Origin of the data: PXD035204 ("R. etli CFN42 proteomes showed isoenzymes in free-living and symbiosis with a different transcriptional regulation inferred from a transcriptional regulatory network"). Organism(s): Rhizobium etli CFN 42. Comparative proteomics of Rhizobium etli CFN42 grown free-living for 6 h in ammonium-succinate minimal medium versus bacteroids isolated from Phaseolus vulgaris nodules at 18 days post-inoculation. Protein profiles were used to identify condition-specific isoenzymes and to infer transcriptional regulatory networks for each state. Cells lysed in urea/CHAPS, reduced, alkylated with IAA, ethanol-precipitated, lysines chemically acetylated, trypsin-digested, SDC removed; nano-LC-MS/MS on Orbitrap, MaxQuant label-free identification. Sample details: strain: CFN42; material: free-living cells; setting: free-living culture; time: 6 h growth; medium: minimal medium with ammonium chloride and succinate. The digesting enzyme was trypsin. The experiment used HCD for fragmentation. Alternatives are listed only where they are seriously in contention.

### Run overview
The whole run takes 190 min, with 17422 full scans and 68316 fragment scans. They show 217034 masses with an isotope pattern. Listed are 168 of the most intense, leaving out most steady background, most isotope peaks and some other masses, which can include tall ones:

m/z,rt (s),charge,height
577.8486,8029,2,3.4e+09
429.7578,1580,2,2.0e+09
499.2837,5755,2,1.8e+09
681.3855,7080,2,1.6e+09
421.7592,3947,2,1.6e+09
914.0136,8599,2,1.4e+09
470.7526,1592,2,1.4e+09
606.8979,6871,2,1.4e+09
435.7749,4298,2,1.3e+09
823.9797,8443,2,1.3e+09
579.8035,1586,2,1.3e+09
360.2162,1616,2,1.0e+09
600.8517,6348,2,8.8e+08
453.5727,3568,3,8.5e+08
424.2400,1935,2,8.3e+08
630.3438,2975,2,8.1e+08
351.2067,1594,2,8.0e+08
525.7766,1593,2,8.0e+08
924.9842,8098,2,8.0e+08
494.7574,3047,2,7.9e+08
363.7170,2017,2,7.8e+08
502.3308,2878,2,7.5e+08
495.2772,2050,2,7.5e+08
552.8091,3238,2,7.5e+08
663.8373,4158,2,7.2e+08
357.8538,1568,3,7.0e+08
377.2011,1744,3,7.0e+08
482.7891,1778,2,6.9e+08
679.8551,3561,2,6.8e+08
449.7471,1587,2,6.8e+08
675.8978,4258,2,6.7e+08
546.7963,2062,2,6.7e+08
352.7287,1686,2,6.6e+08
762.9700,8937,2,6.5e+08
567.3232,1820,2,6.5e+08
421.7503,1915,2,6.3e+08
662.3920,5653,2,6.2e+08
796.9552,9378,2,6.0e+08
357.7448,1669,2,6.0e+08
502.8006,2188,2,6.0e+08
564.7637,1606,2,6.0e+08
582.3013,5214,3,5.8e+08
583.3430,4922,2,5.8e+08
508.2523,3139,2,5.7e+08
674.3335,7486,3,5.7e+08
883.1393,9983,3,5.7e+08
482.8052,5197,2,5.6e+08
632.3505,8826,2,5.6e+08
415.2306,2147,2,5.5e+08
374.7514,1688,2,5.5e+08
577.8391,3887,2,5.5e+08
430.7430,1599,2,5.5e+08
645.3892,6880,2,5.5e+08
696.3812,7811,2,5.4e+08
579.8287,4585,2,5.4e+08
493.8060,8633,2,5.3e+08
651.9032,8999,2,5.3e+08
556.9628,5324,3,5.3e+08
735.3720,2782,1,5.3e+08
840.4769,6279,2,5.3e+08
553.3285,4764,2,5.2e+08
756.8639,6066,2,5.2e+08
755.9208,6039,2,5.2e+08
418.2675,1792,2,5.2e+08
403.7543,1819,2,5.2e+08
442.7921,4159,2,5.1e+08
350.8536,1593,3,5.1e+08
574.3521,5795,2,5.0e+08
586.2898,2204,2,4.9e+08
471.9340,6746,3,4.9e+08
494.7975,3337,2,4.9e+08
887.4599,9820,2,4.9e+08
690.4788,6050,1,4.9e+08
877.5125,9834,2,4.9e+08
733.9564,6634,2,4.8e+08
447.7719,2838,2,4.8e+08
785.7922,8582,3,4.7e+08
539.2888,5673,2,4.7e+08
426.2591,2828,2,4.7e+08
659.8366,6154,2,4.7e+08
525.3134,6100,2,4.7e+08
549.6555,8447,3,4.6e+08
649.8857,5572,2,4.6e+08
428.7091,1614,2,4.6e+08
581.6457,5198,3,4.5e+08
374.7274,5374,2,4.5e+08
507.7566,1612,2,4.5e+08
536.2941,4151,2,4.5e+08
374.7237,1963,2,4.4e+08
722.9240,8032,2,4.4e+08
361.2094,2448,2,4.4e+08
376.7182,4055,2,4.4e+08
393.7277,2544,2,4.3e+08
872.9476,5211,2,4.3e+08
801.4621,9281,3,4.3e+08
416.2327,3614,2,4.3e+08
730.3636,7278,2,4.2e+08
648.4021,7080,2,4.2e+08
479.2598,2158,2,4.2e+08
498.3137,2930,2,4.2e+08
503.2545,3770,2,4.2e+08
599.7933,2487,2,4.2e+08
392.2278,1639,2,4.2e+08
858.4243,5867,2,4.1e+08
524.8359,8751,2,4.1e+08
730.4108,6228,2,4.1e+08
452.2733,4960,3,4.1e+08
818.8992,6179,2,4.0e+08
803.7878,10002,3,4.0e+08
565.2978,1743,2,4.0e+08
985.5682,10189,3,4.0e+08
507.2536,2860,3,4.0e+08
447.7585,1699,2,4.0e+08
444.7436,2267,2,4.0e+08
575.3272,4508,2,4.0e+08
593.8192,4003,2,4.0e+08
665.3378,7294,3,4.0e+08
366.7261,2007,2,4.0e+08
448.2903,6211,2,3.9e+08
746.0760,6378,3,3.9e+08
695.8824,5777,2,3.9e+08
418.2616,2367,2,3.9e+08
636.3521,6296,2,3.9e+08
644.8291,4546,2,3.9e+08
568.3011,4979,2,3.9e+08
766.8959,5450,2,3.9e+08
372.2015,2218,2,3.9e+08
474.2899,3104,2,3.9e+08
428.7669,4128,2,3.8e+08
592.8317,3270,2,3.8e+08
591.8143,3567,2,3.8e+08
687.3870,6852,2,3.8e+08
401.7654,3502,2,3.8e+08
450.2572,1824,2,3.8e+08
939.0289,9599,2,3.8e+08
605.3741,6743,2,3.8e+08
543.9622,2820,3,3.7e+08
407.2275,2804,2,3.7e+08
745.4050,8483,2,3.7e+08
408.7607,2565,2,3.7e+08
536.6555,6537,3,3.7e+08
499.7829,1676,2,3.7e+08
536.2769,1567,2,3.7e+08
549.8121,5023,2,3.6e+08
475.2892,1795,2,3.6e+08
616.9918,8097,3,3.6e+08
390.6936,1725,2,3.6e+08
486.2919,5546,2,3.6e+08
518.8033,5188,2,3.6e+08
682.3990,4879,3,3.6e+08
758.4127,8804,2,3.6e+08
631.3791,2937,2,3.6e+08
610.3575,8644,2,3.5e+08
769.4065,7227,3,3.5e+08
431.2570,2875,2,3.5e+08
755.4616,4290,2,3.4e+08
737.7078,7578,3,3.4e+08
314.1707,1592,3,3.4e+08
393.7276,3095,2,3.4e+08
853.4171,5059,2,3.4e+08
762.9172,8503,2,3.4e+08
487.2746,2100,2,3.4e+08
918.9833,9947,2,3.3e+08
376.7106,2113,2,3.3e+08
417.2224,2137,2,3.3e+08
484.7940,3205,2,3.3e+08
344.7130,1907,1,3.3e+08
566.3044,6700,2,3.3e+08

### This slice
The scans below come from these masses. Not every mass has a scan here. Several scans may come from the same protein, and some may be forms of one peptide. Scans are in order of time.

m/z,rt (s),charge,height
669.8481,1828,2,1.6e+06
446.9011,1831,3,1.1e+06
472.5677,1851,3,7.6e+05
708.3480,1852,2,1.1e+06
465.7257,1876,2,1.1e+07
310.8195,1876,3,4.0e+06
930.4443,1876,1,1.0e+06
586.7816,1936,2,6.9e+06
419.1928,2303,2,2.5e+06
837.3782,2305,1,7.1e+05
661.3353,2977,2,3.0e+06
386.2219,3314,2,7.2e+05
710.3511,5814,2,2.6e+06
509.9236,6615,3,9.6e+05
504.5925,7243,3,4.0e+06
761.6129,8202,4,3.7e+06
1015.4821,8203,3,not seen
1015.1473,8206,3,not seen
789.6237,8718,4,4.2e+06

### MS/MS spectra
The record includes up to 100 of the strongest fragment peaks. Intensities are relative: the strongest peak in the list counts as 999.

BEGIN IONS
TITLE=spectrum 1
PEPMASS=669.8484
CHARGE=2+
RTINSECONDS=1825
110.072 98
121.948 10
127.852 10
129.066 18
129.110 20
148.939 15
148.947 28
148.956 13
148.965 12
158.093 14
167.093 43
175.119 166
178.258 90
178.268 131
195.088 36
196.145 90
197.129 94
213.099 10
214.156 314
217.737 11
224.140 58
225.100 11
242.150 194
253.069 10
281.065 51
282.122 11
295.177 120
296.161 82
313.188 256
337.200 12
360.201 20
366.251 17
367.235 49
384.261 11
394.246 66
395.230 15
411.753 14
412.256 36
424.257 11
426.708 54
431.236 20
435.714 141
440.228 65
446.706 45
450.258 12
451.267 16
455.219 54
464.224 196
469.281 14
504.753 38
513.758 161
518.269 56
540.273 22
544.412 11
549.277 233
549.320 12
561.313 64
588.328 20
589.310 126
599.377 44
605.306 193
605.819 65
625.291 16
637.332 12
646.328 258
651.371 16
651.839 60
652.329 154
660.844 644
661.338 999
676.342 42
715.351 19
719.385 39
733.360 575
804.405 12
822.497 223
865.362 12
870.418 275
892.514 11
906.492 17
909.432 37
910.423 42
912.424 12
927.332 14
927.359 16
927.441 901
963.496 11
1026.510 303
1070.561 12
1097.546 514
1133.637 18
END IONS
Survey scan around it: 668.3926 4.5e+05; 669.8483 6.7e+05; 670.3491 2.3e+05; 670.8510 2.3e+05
ID: QIAVGHSGASAGQR
How sure: high, 99%
Alternatives: none close
Interpreted peaks: 110.072 is immonium H, 129.066 is int(GA), 158.093 is y1-NH3, 167.093 is int(GH-CO), 175.119 is y1, 195.088 is int(GH), 214.156 is a2, 224.140 is b2-H2O, 225.100 is int(HS), 242.150 is b2, 282.122 is int(GHS), 295.177 is b3-H2O, 296.161 is b3-NH3, 313.188 is b3, 360.201 is y3, 384.261 is a4, 394.246 is b4-H2O, 395.230 is b4-NH3, 412.256 is b4, 426.708 is y9-H2O++, 431.236 is y4, 435.714 is y9++, 451.267 is b5-H2O, 455.219 is y10-H2O++, 464.224 is y10++, 469.281 is b5, 504.753 is y11-H2O++, 513.758 is y11++, 518.269 is y5, 540.273 is y12-H2O++, 549.277 is y12++, 588.328 is b6-H2O, 589.310 is y6, 605.819 is y13++, 646.328 is y7, 660.844 is prec-H2O++, 661.338 is prec-NH3++, 676.342 is b7-NH3, 715.351 is y8-H2O, 733.360 is y8, 804.405 is b9-NH3, 870.418 is y9, 909.432 is y10-H2O, 927.441 is y10, 1026.510 is y11, 1097.546 is y12

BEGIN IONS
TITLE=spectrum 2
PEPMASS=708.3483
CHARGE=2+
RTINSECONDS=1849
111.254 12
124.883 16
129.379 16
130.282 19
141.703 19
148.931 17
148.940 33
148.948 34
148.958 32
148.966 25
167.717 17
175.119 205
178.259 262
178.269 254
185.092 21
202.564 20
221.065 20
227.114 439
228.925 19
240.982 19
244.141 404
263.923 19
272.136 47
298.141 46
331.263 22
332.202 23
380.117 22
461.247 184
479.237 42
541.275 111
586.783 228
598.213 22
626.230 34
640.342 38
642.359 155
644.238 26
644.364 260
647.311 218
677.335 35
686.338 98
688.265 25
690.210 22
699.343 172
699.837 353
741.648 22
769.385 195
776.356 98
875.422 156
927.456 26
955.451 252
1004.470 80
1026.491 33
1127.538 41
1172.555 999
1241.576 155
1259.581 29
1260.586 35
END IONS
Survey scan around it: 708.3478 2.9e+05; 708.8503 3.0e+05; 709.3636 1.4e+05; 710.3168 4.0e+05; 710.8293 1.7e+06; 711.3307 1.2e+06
ID: SRPAEVEGEATNR
How sure: high, 99%
Alternatives: none close
Interpreted peaks: 175.119 is y1, 227.114 is b2-NH3, 244.141 is b2, 272.136 is y2-NH3, 298.141 is int(PAE), 461.247 is y4, 541.275 is b5, 586.783 is y11++, 640.342 is b6, 647.311 is y6, 699.343 is prec-H2O++, 699.837 is prec-NH3++, 769.385 is b7, 776.356 is y7, 875.422 is y8, 927.456 is a9, 955.451 is b9, 1004.470 is y9, 1026.491 is b10, 1127.538 is b11, 1172.555 is y11, 1241.576 is b12

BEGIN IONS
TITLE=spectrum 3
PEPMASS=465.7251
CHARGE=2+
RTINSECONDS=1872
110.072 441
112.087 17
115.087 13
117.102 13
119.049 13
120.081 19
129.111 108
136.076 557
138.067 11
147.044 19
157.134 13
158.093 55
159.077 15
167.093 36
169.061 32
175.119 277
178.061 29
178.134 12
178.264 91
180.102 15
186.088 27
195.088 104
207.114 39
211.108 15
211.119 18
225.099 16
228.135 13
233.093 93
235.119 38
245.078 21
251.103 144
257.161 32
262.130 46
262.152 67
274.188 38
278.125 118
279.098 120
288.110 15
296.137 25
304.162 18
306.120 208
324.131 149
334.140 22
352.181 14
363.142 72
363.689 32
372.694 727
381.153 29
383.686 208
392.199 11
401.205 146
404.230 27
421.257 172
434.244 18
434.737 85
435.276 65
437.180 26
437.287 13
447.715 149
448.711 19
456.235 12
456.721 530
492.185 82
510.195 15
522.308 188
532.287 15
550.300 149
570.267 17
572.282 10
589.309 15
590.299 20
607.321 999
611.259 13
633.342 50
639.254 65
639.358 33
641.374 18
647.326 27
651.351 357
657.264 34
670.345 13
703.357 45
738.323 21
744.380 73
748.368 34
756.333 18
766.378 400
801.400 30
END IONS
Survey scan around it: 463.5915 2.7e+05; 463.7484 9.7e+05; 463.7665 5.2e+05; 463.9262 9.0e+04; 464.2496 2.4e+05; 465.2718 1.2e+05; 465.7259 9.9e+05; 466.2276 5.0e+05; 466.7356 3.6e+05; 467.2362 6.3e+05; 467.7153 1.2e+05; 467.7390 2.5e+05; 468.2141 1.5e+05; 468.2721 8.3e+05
ID: EGHGEFVR
How sure: high, 99%
Alternatives: none close
Interpreted peaks: 110.072 is immonium H, 112.087 is immonium R-NH3, 120.081 is immonium F, 158.093 is y1-NH3, 159.077 is a2, 167.093 is int(GH-CO), 169.061 is b2-H2O, 175.119 is y1, 195.088 is int(GH), 257.161 is y2-NH3, 274.188 is y2, 296.137 is a3, 304.162 is y5++, 306.120 is b3-H2O, 324.131 is b3, 334.140 is int(GEF), 363.142 is b4-H2O, 363.689 is y6-H2O++, 372.694 is y6++, 381.153 is b4, 392.199 is y7-H2O++, 401.205 is y7++, 404.230 is y3-NH3, 421.257 is y3, 456.721 is prec-H2O++, 492.185 is b5-H2O, 510.195 is b5, 532.287 is y4-H2O, 550.300 is y4, 589.309 is y5-H2O, 590.299 is y5-NH3, 607.321 is y5, 639.254 is b6-H2O, 657.264 is b6, 738.323 is b7-H2O, 744.380 is y6, 756.333 is b7, 801.400 is y7

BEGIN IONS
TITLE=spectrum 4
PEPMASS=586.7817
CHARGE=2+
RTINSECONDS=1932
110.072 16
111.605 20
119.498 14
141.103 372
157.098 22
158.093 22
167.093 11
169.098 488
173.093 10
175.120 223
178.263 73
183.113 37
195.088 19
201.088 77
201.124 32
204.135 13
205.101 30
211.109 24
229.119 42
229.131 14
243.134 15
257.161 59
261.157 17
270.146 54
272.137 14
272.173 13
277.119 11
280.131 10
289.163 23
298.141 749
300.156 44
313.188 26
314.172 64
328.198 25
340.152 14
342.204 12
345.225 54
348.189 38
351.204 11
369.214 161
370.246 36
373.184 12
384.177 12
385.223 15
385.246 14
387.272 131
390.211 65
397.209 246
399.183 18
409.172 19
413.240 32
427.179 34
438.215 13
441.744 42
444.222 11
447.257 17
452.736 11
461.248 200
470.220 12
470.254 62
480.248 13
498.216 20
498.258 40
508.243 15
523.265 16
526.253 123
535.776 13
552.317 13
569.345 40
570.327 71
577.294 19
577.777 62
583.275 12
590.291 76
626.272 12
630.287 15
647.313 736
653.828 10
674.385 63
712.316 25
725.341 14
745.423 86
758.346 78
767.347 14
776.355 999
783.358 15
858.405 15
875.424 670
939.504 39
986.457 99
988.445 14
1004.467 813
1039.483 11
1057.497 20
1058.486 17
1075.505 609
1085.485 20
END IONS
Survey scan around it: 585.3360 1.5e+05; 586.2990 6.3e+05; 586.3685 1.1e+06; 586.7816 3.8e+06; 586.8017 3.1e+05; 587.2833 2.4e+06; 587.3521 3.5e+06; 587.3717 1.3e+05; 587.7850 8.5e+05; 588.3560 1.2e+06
Against scan 2, the neutral mass is about 243.13 Da lighter. Shared peaks include scan 2's y1, y4, y6, y7, y8 and y9. Moved by the same mass: scan 2's b5 to 298.141 (b3 here), b6 to 397.209 (b4 here), b7 to 526.253 (b5 here), b9 to 712.316 (b7 here), b10 to 783.358 (b8 here).
ID: PAEVEGEATNR
How sure: high, 99%
Alternatives: none close
Interpreted peaks: 141.103 is a2, 158.093 is y1-NH3, 169.098 is b2, 173.093 is int(AT), 175.120 is y1, 201.088 is int(AE), 201.124 is int(EV-CO), 211.109 is int(EV-H2O), 229.119 is int(EV), 270.146 is a3, 272.137 is y2-NH3, 280.131 is b3-H2O, 289.163 is y2, 298.141 is b3, 300.156 is int(AEV), 369.214 is a4, 373.184 is y3-NH3, 390.211 is y3, 397.209 is b4, 438.215 is y8++, 444.222 is y4-NH3, 461.248 is y4, 498.258 is a5, 508.243 is b5-H2O, 526.253 is b5, 577.777 is prec-H2O++, 583.275 is b6, 590.291 is y5, 630.287 is y6-NH3, 647.313 is y6, 712.316 is b7, 758.346 is y7-H2O, 776.355 is y7, 783.358 is b8, 858.405 is y8-NH3, 875.424 is y8, 986.457 is y9-H2O, 1004.467 is y9, 1057.497 is y10-H2O, 1058.486 is y10-NH3, 1075.505 is y10

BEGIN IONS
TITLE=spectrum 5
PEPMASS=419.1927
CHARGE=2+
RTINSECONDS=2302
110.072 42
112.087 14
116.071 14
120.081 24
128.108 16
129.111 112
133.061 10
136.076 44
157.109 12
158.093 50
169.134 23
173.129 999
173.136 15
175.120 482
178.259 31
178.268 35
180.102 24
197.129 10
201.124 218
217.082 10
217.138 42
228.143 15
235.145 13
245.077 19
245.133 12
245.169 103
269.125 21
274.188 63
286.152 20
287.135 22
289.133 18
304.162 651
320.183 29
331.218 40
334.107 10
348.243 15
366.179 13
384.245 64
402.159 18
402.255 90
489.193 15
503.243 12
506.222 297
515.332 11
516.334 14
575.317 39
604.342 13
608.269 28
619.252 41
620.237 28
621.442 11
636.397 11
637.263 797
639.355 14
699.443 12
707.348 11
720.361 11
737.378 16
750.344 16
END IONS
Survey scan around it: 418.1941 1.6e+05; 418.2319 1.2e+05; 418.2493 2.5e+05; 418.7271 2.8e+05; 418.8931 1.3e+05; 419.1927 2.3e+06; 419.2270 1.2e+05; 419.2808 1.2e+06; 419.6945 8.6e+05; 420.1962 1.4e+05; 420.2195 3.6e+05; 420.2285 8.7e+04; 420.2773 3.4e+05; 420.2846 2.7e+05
ID: SLMSDER
How sure: fairly high, 90%
Alternatives: none close
Interpreted peaks: 112.087 is immonium R-NH3, 157.109 is y1-H2O, 158.093 is y1-NH3, 173.129 is a2, 175.120 is y1, 201.124 is b2, 217.082 is int(DE-CO), 217.138 is int(LM-CO), 245.077 is int(DE), 245.133 is int(LM), 286.152 is y2-H2O, 287.135 is y2-NH3, 304.162 is y2, 334.107 is int(MSD), 402.159 is y3-NH3, 489.193 is y4-NH3, 506.222 is y4, 619.252 is y5-H2O, 620.237 is y5-NH3, 637.263 is y5, 750.344 is y6

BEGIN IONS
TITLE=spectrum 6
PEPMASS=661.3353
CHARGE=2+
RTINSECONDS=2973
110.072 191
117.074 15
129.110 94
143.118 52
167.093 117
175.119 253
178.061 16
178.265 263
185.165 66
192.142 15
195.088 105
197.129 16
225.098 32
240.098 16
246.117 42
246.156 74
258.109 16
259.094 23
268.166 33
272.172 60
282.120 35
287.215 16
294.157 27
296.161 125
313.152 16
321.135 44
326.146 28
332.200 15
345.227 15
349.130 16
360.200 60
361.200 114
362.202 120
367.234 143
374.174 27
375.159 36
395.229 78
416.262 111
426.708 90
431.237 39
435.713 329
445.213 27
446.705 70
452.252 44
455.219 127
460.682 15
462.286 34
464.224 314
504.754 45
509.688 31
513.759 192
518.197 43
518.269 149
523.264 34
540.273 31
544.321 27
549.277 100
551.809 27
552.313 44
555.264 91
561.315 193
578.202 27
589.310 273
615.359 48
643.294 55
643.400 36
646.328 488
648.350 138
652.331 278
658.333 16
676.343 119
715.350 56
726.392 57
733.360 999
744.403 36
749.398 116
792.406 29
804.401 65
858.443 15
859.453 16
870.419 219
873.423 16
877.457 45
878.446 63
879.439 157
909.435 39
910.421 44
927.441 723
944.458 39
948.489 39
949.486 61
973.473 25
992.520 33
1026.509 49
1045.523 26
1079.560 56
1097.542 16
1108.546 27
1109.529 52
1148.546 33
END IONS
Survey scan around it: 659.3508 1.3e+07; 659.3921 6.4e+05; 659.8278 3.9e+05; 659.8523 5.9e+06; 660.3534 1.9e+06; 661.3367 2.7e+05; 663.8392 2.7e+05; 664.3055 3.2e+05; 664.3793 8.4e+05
Against scan 1, this peptide measures about 17.03 Da lighter. Recurring here: scan 1's y9, y9++, y10, y10++, y11, y11++, y12 and y12++. Shifted by that mass: scan 1's b3 to 296.161, b4 to 395.229, b5 to 452.252.
ID: (pyro)-QIAVGHSGASAGQR
How sure: high, 99%
Alternatives: none close
Interpreted peaks: 110.072 is immonium H, 167.093 is int(GH-CO), 175.119 is y1, 195.088 is int(GH), 197.129 is a2, 225.098 is int(HS), 268.166 is a3, 282.120 is int(GHS), 294.157 is int(VGH), 296.161 is b3, 360.200 is y3, 367.234 is a4, 395.229 is b4, 426.708 is y9-H2O++, 431.237 is y4, 435.713 is y9++, 452.252 is b5, 455.219 is y10-H2O++, 464.224 is y10++, 504.754 is y11-H2O++, 513.759 is y11++, 518.269 is y5, 540.273 is y12-H2O++, 549.277 is y12++, 561.315 is a6, 589.310 is b6, 646.328 is y7, 648.350 is a7, 652.331 is prec-H2O++, 658.333 is b7-H2O, 676.343 is b7, 715.350 is b8-H2O, 733.360 is b8, 804.401 is b9, 870.419 is y9, 873.423 is b10-H2O, 909.435 is y10-H2O, 910.421 is y10-NH3, 927.441 is y10, 944.458 is b11-H2O, 1026.509 is y11, 1097.542 is y12

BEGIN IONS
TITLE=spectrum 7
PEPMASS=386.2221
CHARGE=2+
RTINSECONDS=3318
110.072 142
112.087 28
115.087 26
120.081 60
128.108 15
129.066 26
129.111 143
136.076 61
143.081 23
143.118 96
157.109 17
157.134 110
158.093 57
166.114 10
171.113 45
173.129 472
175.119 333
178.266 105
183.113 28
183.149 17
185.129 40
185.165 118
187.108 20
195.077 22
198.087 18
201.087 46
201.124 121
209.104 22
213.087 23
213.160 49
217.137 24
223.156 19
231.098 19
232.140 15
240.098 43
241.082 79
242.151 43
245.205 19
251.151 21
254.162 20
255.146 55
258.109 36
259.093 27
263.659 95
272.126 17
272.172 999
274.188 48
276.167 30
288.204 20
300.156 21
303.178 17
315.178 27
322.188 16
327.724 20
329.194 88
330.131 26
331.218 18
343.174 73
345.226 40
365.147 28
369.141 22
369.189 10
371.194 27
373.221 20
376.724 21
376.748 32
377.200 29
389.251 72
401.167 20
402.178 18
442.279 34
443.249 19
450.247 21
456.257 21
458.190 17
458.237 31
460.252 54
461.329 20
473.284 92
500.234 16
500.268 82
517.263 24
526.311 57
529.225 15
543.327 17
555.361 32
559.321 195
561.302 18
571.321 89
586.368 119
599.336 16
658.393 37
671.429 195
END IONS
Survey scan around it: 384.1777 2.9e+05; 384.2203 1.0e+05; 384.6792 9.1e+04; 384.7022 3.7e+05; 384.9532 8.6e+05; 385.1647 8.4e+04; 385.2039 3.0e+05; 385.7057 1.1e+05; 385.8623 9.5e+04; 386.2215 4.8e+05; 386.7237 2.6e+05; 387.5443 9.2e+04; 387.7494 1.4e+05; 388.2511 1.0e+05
ID: EVTGLPR
How sure: very low, 25%
Alternatives: none close
Interpreted peaks: 112.087 is immonium R-NH3, 157.109 is y1-H2O, 158.093 is y1-NH3, 175.119 is y1, 201.124 is a2, 254.162 is y2-H2O, 255.146 is y2-NH3, 272.172 is y2, 442.279 is y4, 500.268 is b5, 543.327 is y5

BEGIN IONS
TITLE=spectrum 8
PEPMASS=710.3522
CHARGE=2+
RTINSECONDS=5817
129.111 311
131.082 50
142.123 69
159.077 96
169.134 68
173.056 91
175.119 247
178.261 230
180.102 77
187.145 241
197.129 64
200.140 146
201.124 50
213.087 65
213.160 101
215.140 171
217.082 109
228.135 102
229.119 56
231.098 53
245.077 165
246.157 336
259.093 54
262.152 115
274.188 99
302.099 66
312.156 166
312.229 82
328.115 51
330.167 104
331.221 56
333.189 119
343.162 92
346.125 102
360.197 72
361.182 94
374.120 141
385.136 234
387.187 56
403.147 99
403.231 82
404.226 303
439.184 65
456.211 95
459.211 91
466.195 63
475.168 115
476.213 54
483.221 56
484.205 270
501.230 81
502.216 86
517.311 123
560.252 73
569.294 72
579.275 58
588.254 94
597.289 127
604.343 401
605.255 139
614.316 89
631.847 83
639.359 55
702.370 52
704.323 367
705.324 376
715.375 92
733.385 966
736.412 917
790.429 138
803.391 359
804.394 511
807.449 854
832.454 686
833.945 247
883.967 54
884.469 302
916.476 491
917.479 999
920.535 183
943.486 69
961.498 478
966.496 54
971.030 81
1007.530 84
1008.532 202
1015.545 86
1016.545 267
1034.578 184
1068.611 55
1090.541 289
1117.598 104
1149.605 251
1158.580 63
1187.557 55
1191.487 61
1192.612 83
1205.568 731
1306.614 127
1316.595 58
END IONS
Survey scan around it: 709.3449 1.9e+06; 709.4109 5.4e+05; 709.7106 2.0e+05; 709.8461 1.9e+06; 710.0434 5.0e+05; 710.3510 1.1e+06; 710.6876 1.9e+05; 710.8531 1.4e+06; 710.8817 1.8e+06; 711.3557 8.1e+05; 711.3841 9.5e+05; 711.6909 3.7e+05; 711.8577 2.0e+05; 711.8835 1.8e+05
ID: LTDEEVESIAASR
How sure: high, 99%
Alternatives: none close
Interpreted peaks: 175.119 is y1, 187.145 is a2, 197.129 is b2-H2O, 215.140 is b2, 262.152 is y2, 312.156 is b3-H2O, 328.115 is int(TDE-H2O), 330.167 is b3, 333.189 is y3, 346.125 is int(TDE), 374.120 is int(DEE), 404.226 is y4, 459.211 is b4, 475.168 is int(TDEE), 517.311 is y5, 588.254 is b5, 604.343 is y6, 715.375 is y7-H2O, 733.385 is y7, 832.454 is y8, 943.486 is y9-H2O, 961.498 is y9, 1090.541 is y10, 1187.557 is y11-H2O, 1205.568 is y11, 1306.614 is y12
Further peaks fit a co-eluting peptide: GDETVLVVEDDAR, charge 2, m/z 709.35; its peaks: 173.056 is b2, 246.157 is y2, 302.099 is b3, 361.182 is y3, 403.147 is b4, 476.213 is y4, 502.216 is b5, 605.255 is y5, 704.323 is y6, 803.391 is y7, 916.476 is y8, 1015.545 is y9

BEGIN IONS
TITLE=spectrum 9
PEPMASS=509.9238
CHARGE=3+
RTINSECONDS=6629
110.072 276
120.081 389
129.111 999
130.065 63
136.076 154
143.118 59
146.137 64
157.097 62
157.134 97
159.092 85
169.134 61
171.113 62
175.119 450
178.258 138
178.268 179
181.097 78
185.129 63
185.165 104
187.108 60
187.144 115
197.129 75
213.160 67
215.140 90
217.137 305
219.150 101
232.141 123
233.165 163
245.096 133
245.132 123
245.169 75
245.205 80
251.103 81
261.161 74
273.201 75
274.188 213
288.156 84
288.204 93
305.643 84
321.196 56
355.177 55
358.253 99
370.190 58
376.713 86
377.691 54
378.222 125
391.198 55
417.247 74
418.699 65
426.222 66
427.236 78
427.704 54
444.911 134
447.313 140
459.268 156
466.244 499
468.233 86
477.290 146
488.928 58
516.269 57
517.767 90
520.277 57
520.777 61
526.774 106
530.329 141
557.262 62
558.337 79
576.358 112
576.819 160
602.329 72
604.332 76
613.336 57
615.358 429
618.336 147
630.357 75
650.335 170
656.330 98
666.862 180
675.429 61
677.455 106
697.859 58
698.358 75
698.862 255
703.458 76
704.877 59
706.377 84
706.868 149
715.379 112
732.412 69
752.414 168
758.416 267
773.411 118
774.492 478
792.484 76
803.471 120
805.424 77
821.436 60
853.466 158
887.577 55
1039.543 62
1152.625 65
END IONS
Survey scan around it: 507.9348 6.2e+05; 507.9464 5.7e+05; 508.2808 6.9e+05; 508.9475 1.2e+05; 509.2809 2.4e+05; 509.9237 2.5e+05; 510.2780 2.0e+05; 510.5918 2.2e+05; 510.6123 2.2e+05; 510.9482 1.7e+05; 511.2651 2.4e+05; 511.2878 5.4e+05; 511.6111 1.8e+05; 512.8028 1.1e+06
ID: MPM(ox)LWTHGVNIGR
How sure: fairly high, 90%
Alternatives: M(ox)PMLWTHGVNIGR [very low, 5%]
Too few site-determining ions to place the modification firmly.
Interpreted peaks (best match): 110.072 is immonium H, 159.092 is immonium W, 175.119 is y1, 232.141 is y2, 376.713 is y7++, 427.236 is y8++, 459.268 is y4, 466.244 is y12+++, 520.277 is y9++, 520.777 is y9++ iso1, 558.337 is y5, 576.819 is y10++, 615.358 is y6, 618.336 is y11-CH4SO++, 650.335 is y11++, 666.862 is y12-CH4SO++, 698.862 is y12++, 752.414 is y7, 853.466 is y8, 1039.543 is y9, 1152.625 is y10

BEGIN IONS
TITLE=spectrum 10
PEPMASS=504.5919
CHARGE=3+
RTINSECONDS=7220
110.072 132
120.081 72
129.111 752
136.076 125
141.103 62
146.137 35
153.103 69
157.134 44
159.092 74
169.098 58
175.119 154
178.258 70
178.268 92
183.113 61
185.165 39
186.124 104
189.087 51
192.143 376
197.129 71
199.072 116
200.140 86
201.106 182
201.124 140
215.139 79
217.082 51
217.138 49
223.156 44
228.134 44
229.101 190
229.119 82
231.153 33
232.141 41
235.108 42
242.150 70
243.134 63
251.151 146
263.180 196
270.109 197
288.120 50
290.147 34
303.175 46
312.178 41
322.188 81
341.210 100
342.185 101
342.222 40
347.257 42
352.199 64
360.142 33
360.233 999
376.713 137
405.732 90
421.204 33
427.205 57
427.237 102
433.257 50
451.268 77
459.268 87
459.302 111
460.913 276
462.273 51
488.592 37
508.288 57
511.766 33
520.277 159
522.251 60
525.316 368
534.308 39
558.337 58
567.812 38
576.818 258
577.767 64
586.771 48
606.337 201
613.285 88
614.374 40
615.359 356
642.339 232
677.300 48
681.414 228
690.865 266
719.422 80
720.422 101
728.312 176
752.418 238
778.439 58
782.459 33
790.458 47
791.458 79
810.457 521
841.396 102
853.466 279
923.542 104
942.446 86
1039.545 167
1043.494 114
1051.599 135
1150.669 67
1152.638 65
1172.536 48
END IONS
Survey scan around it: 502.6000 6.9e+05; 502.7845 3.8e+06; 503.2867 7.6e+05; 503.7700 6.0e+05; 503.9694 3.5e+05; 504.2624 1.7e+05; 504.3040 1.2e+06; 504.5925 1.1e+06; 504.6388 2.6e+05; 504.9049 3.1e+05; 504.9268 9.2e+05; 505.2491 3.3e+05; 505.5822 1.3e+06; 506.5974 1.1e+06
Against scan 9, this peptide measures about 16.00 Da lighter. The peaks in common include that scan's y7, y7++, y8, y8++, y9, y9++, y10 and y10++. Shifted by that mass, divided by the ion's charge: that scan's y11++ to 642.339, y12++ to 690.865, y12+++ to 460.913.
ID: MPMLWTHGVNIGR
How sure: high, 99%
Alternatives: none close
Interpreted peaks: 110.072 is immonium H, 159.092 is immonium W, 175.119 is y1, 201.106 is a2, 229.101 is b2, 232.141 is y2, 342.185 is int(PML), 360.142 is b3, 376.713 is y7++, 427.237 is y8++, 459.268 is y4, 460.913 is y12+++, 511.766 is y9-NH3++, 520.277 is y9++, 558.337 is y5, 567.812 is y10-H2O++, 576.818 is y10++, 615.359 is y6, 642.339 is y11++, 690.865 is y12++, 752.418 is y7, 853.466 is y8, 1039.545 is y9, 1152.638 is y10
Further peaks fit a co-eluting peptide: LDIETTIDWHDR, charge 3, m/z 505.25; its peaks: 229.119 is b2, 290.147 is y2, 427.205 is y3, 613.285 is y4, 728.312 is y5, 841.396 is y6, 942.446 is y7, 1043.494 is y8, 1172.536 is y9

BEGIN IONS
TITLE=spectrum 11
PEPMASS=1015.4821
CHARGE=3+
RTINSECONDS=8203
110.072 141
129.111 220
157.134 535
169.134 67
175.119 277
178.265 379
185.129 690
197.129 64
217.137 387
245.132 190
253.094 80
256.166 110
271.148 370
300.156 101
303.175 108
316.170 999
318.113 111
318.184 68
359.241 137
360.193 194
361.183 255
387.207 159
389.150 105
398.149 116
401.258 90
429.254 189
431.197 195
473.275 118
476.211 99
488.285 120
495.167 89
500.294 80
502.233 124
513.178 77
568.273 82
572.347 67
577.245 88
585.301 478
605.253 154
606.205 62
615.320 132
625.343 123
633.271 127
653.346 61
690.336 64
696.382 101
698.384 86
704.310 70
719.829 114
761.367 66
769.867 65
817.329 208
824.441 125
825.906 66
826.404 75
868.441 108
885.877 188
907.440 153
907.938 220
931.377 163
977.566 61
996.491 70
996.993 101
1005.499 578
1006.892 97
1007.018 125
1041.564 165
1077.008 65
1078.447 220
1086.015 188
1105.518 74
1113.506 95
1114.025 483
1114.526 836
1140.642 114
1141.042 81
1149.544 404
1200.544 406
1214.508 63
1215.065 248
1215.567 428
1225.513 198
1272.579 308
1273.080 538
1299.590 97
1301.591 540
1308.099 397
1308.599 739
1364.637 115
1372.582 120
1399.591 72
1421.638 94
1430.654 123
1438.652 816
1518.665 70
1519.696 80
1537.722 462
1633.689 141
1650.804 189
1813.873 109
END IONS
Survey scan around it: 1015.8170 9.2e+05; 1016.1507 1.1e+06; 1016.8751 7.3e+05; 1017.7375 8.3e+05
ID: AIMIADMAGC(cam)PVYIVHTSC(cam)EQAHEAIR as its M+1 isotope
How sure: high, 99%
Alternatives: none close
Interpreted peaks: 110.072 is immonium H, 157.134 is a2, 169.134 is int(PV-CO), 175.119 is y1, 185.129 is b2, 197.129 is int(PV), 217.137 is int(IM-CO), 245.132 is int(IM), 300.156 is int(IAD), 316.170 is b3, 318.113 is int(ADM), 359.241 is y3, 360.193 is int(PVY), 389.150 is int(ADMA), 401.258 is a4, 429.254 is b4, 431.197 is int(MIAD), 473.275 is int(PVYI), 488.285 is y4, 500.294 is b5, 572.347 is int(PVYIV), 615.320 is b6, 625.343 is y5, 696.382 is y6, 719.829 is y12++, 824.441 is y7, 825.906 is y14++, 826.404 is y14++ iso1, 907.440 is y15++, 907.938 is y15++ iso1, 996.491 is y17-H2O++, 996.993 is y17-NH3++, 1005.499 is y17++, 1077.008 is y18-NH3++, 1105.518 is y19-NH3++, 1113.506 is y9, 1114.025 is y19++, 1114.526 is y19++ iso1, 1149.544 is y20++, 1200.544 is y10, 1215.065 is y21++, 1215.567 is y21++ iso1, 1272.579 is y22++, 1273.080 is y22++ iso1, 1299.590 is y23-NH3++, 1301.591 is y11, 1308.099 is y23++, 1308.599 is y23++ iso1, 1364.637 is y24++, 1421.638 is y12-NH3, 1438.652 is y12, 1537.722 is y13, 1650.804 is y14, 1813.873 is y15

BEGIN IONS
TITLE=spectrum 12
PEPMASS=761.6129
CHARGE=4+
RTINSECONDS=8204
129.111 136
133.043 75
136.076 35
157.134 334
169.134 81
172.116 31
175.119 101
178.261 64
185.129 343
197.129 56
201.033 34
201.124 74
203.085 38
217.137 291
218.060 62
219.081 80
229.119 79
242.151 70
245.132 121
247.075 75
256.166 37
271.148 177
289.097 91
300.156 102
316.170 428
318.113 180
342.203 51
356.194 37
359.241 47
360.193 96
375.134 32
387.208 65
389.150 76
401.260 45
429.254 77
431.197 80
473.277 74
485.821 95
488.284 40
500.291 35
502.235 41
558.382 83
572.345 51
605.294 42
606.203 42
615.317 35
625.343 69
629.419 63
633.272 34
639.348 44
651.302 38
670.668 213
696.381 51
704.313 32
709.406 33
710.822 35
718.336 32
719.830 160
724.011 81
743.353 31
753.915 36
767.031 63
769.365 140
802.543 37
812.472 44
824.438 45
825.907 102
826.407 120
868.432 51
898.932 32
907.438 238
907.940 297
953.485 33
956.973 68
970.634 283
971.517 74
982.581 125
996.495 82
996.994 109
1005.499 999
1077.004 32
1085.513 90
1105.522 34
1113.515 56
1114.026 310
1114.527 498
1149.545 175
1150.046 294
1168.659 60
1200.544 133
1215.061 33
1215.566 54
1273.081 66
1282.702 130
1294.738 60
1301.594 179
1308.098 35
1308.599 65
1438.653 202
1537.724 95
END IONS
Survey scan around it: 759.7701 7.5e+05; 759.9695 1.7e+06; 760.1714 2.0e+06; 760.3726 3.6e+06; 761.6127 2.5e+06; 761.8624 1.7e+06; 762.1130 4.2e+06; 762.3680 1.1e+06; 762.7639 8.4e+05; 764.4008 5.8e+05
ID: AIMIADMAGC(cam)PVYIVHTSC(cam)EQAHEAIR
How sure: high, 99%
Alternatives: none close
Interpreted peaks: 133.043 is immonium C(cam), 136.076 is immonium Y, 157.134 is a2, 169.134 is int(PV-CO), 175.119 is y1, 185.129 is b2, 197.129 is int(PV), 203.085 is int(MA), 217.137 is int(IM-CO), 218.060 is int(GC(cam)), 219.081 is int(DM-CO), 245.132 is int(IM), 247.075 is int(DM), 289.097 is int(AGC(cam)), 300.156 is int(IAD), 316.170 is b3, 318.113 is int(ADM), 359.241 is y3, 360.193 is int(PVY), 375.134 is int(DMAG), 389.150 is int(ADMA), 401.260 is a4, 429.254 is b4, 431.197 is int(MIAD), 473.277 is int(PVYI), 488.284 is y4, 500.291 is b5, 572.345 is int(PVYIV), 605.294 is y15+++, 615.317 is b6, 625.343 is y5, 651.302 is y11++, 670.668 is y17+++, 696.381 is y6, 709.406 is int(PVYIVH), 710.822 is y12-H2O++, 719.830 is y12++, 724.011 is y18+++, 769.365 is y13++, 824.438 is y7, 825.907 is y14++, 826.407 is y14++ iso1, 898.932 is y15-NH3++, 907.438 is y15++, 907.940 is y15++ iso1, 953.485 is y8, 956.973 is y16++, 996.495 is y17-H2O++, 996.994 is y17-NH3++, 1005.499 is y17++, 1077.004 is y18-NH3++, 1085.513 is y18++, 1105.522 is y19-NH3++, 1113.515 is y9, 1114.026 is y19++, 1114.527 is y19++ iso1, 1149.545 is y20++, 1150.046 is y20++ iso1, 1200.544 is y10, 1215.061 is y21++, 1215.566 is y21++ iso1, 1301.594 is y11, 1308.098 is y23++, 1308.599 is y23++ iso1, 1438.653 is y12, 1537.724 is y13

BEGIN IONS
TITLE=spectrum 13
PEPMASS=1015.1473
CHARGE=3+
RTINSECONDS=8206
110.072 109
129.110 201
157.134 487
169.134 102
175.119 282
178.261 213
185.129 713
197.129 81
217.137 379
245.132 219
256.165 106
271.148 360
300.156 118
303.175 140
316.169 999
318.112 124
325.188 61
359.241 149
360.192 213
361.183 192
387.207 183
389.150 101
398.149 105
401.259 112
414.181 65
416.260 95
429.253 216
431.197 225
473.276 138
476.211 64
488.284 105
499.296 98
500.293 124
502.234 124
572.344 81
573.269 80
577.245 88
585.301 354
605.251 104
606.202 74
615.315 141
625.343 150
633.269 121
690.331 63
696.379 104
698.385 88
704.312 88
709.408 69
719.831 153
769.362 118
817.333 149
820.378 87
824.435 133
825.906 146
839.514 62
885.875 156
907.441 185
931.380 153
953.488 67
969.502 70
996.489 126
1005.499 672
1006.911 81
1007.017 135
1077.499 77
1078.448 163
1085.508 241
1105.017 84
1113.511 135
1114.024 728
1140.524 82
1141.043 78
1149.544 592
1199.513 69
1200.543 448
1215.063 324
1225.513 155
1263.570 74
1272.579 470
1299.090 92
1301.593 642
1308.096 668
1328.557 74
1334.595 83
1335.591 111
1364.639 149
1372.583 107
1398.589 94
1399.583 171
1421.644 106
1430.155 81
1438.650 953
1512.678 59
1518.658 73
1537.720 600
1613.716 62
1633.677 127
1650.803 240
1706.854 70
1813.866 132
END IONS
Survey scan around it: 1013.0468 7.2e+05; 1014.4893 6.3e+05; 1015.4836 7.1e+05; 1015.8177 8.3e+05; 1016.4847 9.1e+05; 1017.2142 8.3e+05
Same neutral mass as scan 12, in a different charge state and at about the same time. Recurring here: that scan's y14++, y15++, y17++, y18++, y19++, y20++, y21++ and y23++.
ID: AIMIADMAGC(cam)PVYIVHTSC(cam)EQAHEAIR
How sure: high, 99%
Alternatives: none close
Interpreted peaks: 110.072 is immonium H, 157.134 is a2, 169.134 is int(PV-CO), 175.119 is y1, 185.129 is b2, 197.129 is int(PV), 217.137 is int(IM-CO), 245.132 is int(IM), 300.156 is int(IAD), 316.169 is b3, 318.112 is int(ADM), 359.241 is y3, 360.192 is int(PVY), 389.150 is int(ADMA), 401.259 is a4, 414.181 is int(GC(cam)PV), 429.253 is b4, 431.197 is int(MIAD), 473.276 is int(PVYI), 488.284 is y4, 500.293 is b5, 572.344 is int(PVYIV), 615.315 is b6, 625.343 is y5, 696.379 is y6, 709.408 is int(PVYIVH), 719.831 is y12++, 769.362 is y13++, 824.435 is y7, 825.906 is y14++, 907.441 is y15++, 953.488 is y8, 996.489 is y17-H2O++, 1005.499 is y17++, 1085.508 is y18++, 1105.017 is y19-H2O++, 1113.511 is y9, 1114.024 is y19++, 1149.544 is y20++, 1200.543 is y10, 1215.063 is y21++, 1263.570 is y22-H2O++, 1272.579 is y22++, 1299.090 is y23-H2O++, 1301.593 is y11, 1308.096 is y23++, 1334.595 is b24-NH3++, 1364.639 is y24++, 1430.155 is y25++, 1438.650 is y12, 1537.720 is y13, 1650.803 is y14, 1813.866 is y15

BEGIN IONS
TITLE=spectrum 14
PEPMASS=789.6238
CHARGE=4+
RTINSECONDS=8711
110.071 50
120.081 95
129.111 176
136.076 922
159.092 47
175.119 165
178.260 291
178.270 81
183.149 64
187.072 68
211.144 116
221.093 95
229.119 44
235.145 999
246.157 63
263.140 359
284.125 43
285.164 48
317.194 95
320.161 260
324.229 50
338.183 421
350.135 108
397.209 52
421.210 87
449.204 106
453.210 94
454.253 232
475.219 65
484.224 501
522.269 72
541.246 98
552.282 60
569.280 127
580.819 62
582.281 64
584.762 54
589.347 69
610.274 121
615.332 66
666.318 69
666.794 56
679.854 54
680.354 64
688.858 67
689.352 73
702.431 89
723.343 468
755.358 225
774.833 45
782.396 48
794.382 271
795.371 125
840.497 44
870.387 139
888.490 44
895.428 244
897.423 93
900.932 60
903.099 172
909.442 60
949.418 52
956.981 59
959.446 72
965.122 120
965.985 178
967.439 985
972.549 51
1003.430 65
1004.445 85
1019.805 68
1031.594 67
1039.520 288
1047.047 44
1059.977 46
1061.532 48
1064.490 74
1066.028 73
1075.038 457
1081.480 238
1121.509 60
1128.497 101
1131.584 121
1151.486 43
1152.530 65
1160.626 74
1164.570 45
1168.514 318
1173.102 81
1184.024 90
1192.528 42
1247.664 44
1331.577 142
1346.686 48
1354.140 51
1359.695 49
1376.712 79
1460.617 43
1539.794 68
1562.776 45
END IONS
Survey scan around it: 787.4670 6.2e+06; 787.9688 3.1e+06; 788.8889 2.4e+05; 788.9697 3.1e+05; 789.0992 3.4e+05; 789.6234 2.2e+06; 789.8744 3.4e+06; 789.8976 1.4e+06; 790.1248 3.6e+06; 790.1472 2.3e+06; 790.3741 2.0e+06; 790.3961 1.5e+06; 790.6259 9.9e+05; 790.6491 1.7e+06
ID: VYGEPLIQHLTLDESEYSNPDWDHAAR
How sure: high, 99%
Alternatives: none close
Interpreted peaks: 110.071 is immonium H, 136.076 is immonium Y, 159.092 is immonium W, 175.119 is y1, 183.149 is int(PL-CO), 187.072 is int(GE), 211.144 is int(PL), 221.093 is int(YG), 229.119 is int(LD), 235.145 is a2, 246.157 is y2, 263.140 is b2, 284.125 is int(GEP), 317.194 is y3, 320.161 is b3, 324.229 is int(PLI), 350.135 is int(YGE), 397.209 is int(GEPL), 421.210 is a4, 449.204 is b4, 454.253 is y4, 475.219 is y8-H2O++, 484.224 is y8++, 541.246 is y9++, 569.280 is y5, 584.762 is y10++, 589.347 is int(PLIQH), 702.431 is int(PLIQHL), 755.358 is y6, 870.387 is y7, 903.099 is y23+++, 965.122 is y25+++, 967.439 is y8, 1003.430 is y17++, 1059.977 is y18++, 1081.480 is y9, 1128.497 is y19++, 1151.486 is y10-NH3, 1168.514 is y10, 1184.024 is y20-NH3++, 1192.528 is y20++, 1331.577 is y11, 1354.140 is y23++, 1460.617 is y12

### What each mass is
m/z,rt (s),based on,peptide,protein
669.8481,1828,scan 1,QIAVGHSGASAGQR,Ribbon-helix-helix domain-containing protein (A0AAN1BC79)
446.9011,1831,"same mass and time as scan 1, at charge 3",QIAVGHSGASAGQR,Ribbon-helix-helix domain-containing protein (A0AAN1BC79)
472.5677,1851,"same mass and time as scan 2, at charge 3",SRPAEVEGEATNR,dht
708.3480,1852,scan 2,SRPAEVEGEATNR,dht
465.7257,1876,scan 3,EGHGEFVR,dht
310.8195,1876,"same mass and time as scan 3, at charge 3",EGHGEFVR,dht
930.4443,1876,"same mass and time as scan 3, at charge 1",EGHGEFVR,dht
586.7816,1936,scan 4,PAEVEGEATNR,dht
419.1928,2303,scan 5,SLMSDER,Ribbon-helix-helix domain-containing protein (A0AAN1BC79)
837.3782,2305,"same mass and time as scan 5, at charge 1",SLMSDER,Ribbon-helix-helix domain-containing protein (A0AAN1BC79)
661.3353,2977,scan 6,(pyro)-QIAVGHSGASAGQR,Ribbon-helix-helix domain-containing protein (A0AAN1BC79)
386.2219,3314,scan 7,EVTGLPR (only a guess),"dht, if the peptide is right"
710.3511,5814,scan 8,LTDEEVESIAASR,Ribbon-helix-helix domain-containing protein (A0AAN1BC79)
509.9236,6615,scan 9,MPM(ox)LWTHGVNIGR (site uncertain),dht
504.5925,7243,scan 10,MPMLWTHGVNIGR,dht
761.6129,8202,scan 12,AIMIADMAGC(cam)PVYIVHTSC(cam)EQAHEAIR,dht
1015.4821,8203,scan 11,AIMIADMAGC(cam)PVYIVHTSC(cam)EQAHEAIR as its M+1 isotope,dht
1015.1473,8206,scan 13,AIMIADMAGC(cam)PVYIVHTSC(cam)EQAHEAIR,dht
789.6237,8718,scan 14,VYGEPLIQHLTLDESEYSNPDWDHAAR,dht

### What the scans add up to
- Scans 1, 5, 6 and 8: 3 peptides of Ribbon-helix-helix domain-containing protein (NXC12_CH00414, A0AAN1BC79). These scans cover residues 39-52 and 55-74 of its 86 residues.
- Scans 2, 3, 4, 9, 10, 11, 12, 13 and 14: 6 peptides of D-hydantoinase/dihydropyrimidinase (dht, Q2K530). These scans cover residues 208-247, 256-282, 343-355 and 444-451 of its 484 residues. Scan 7 may belong here too.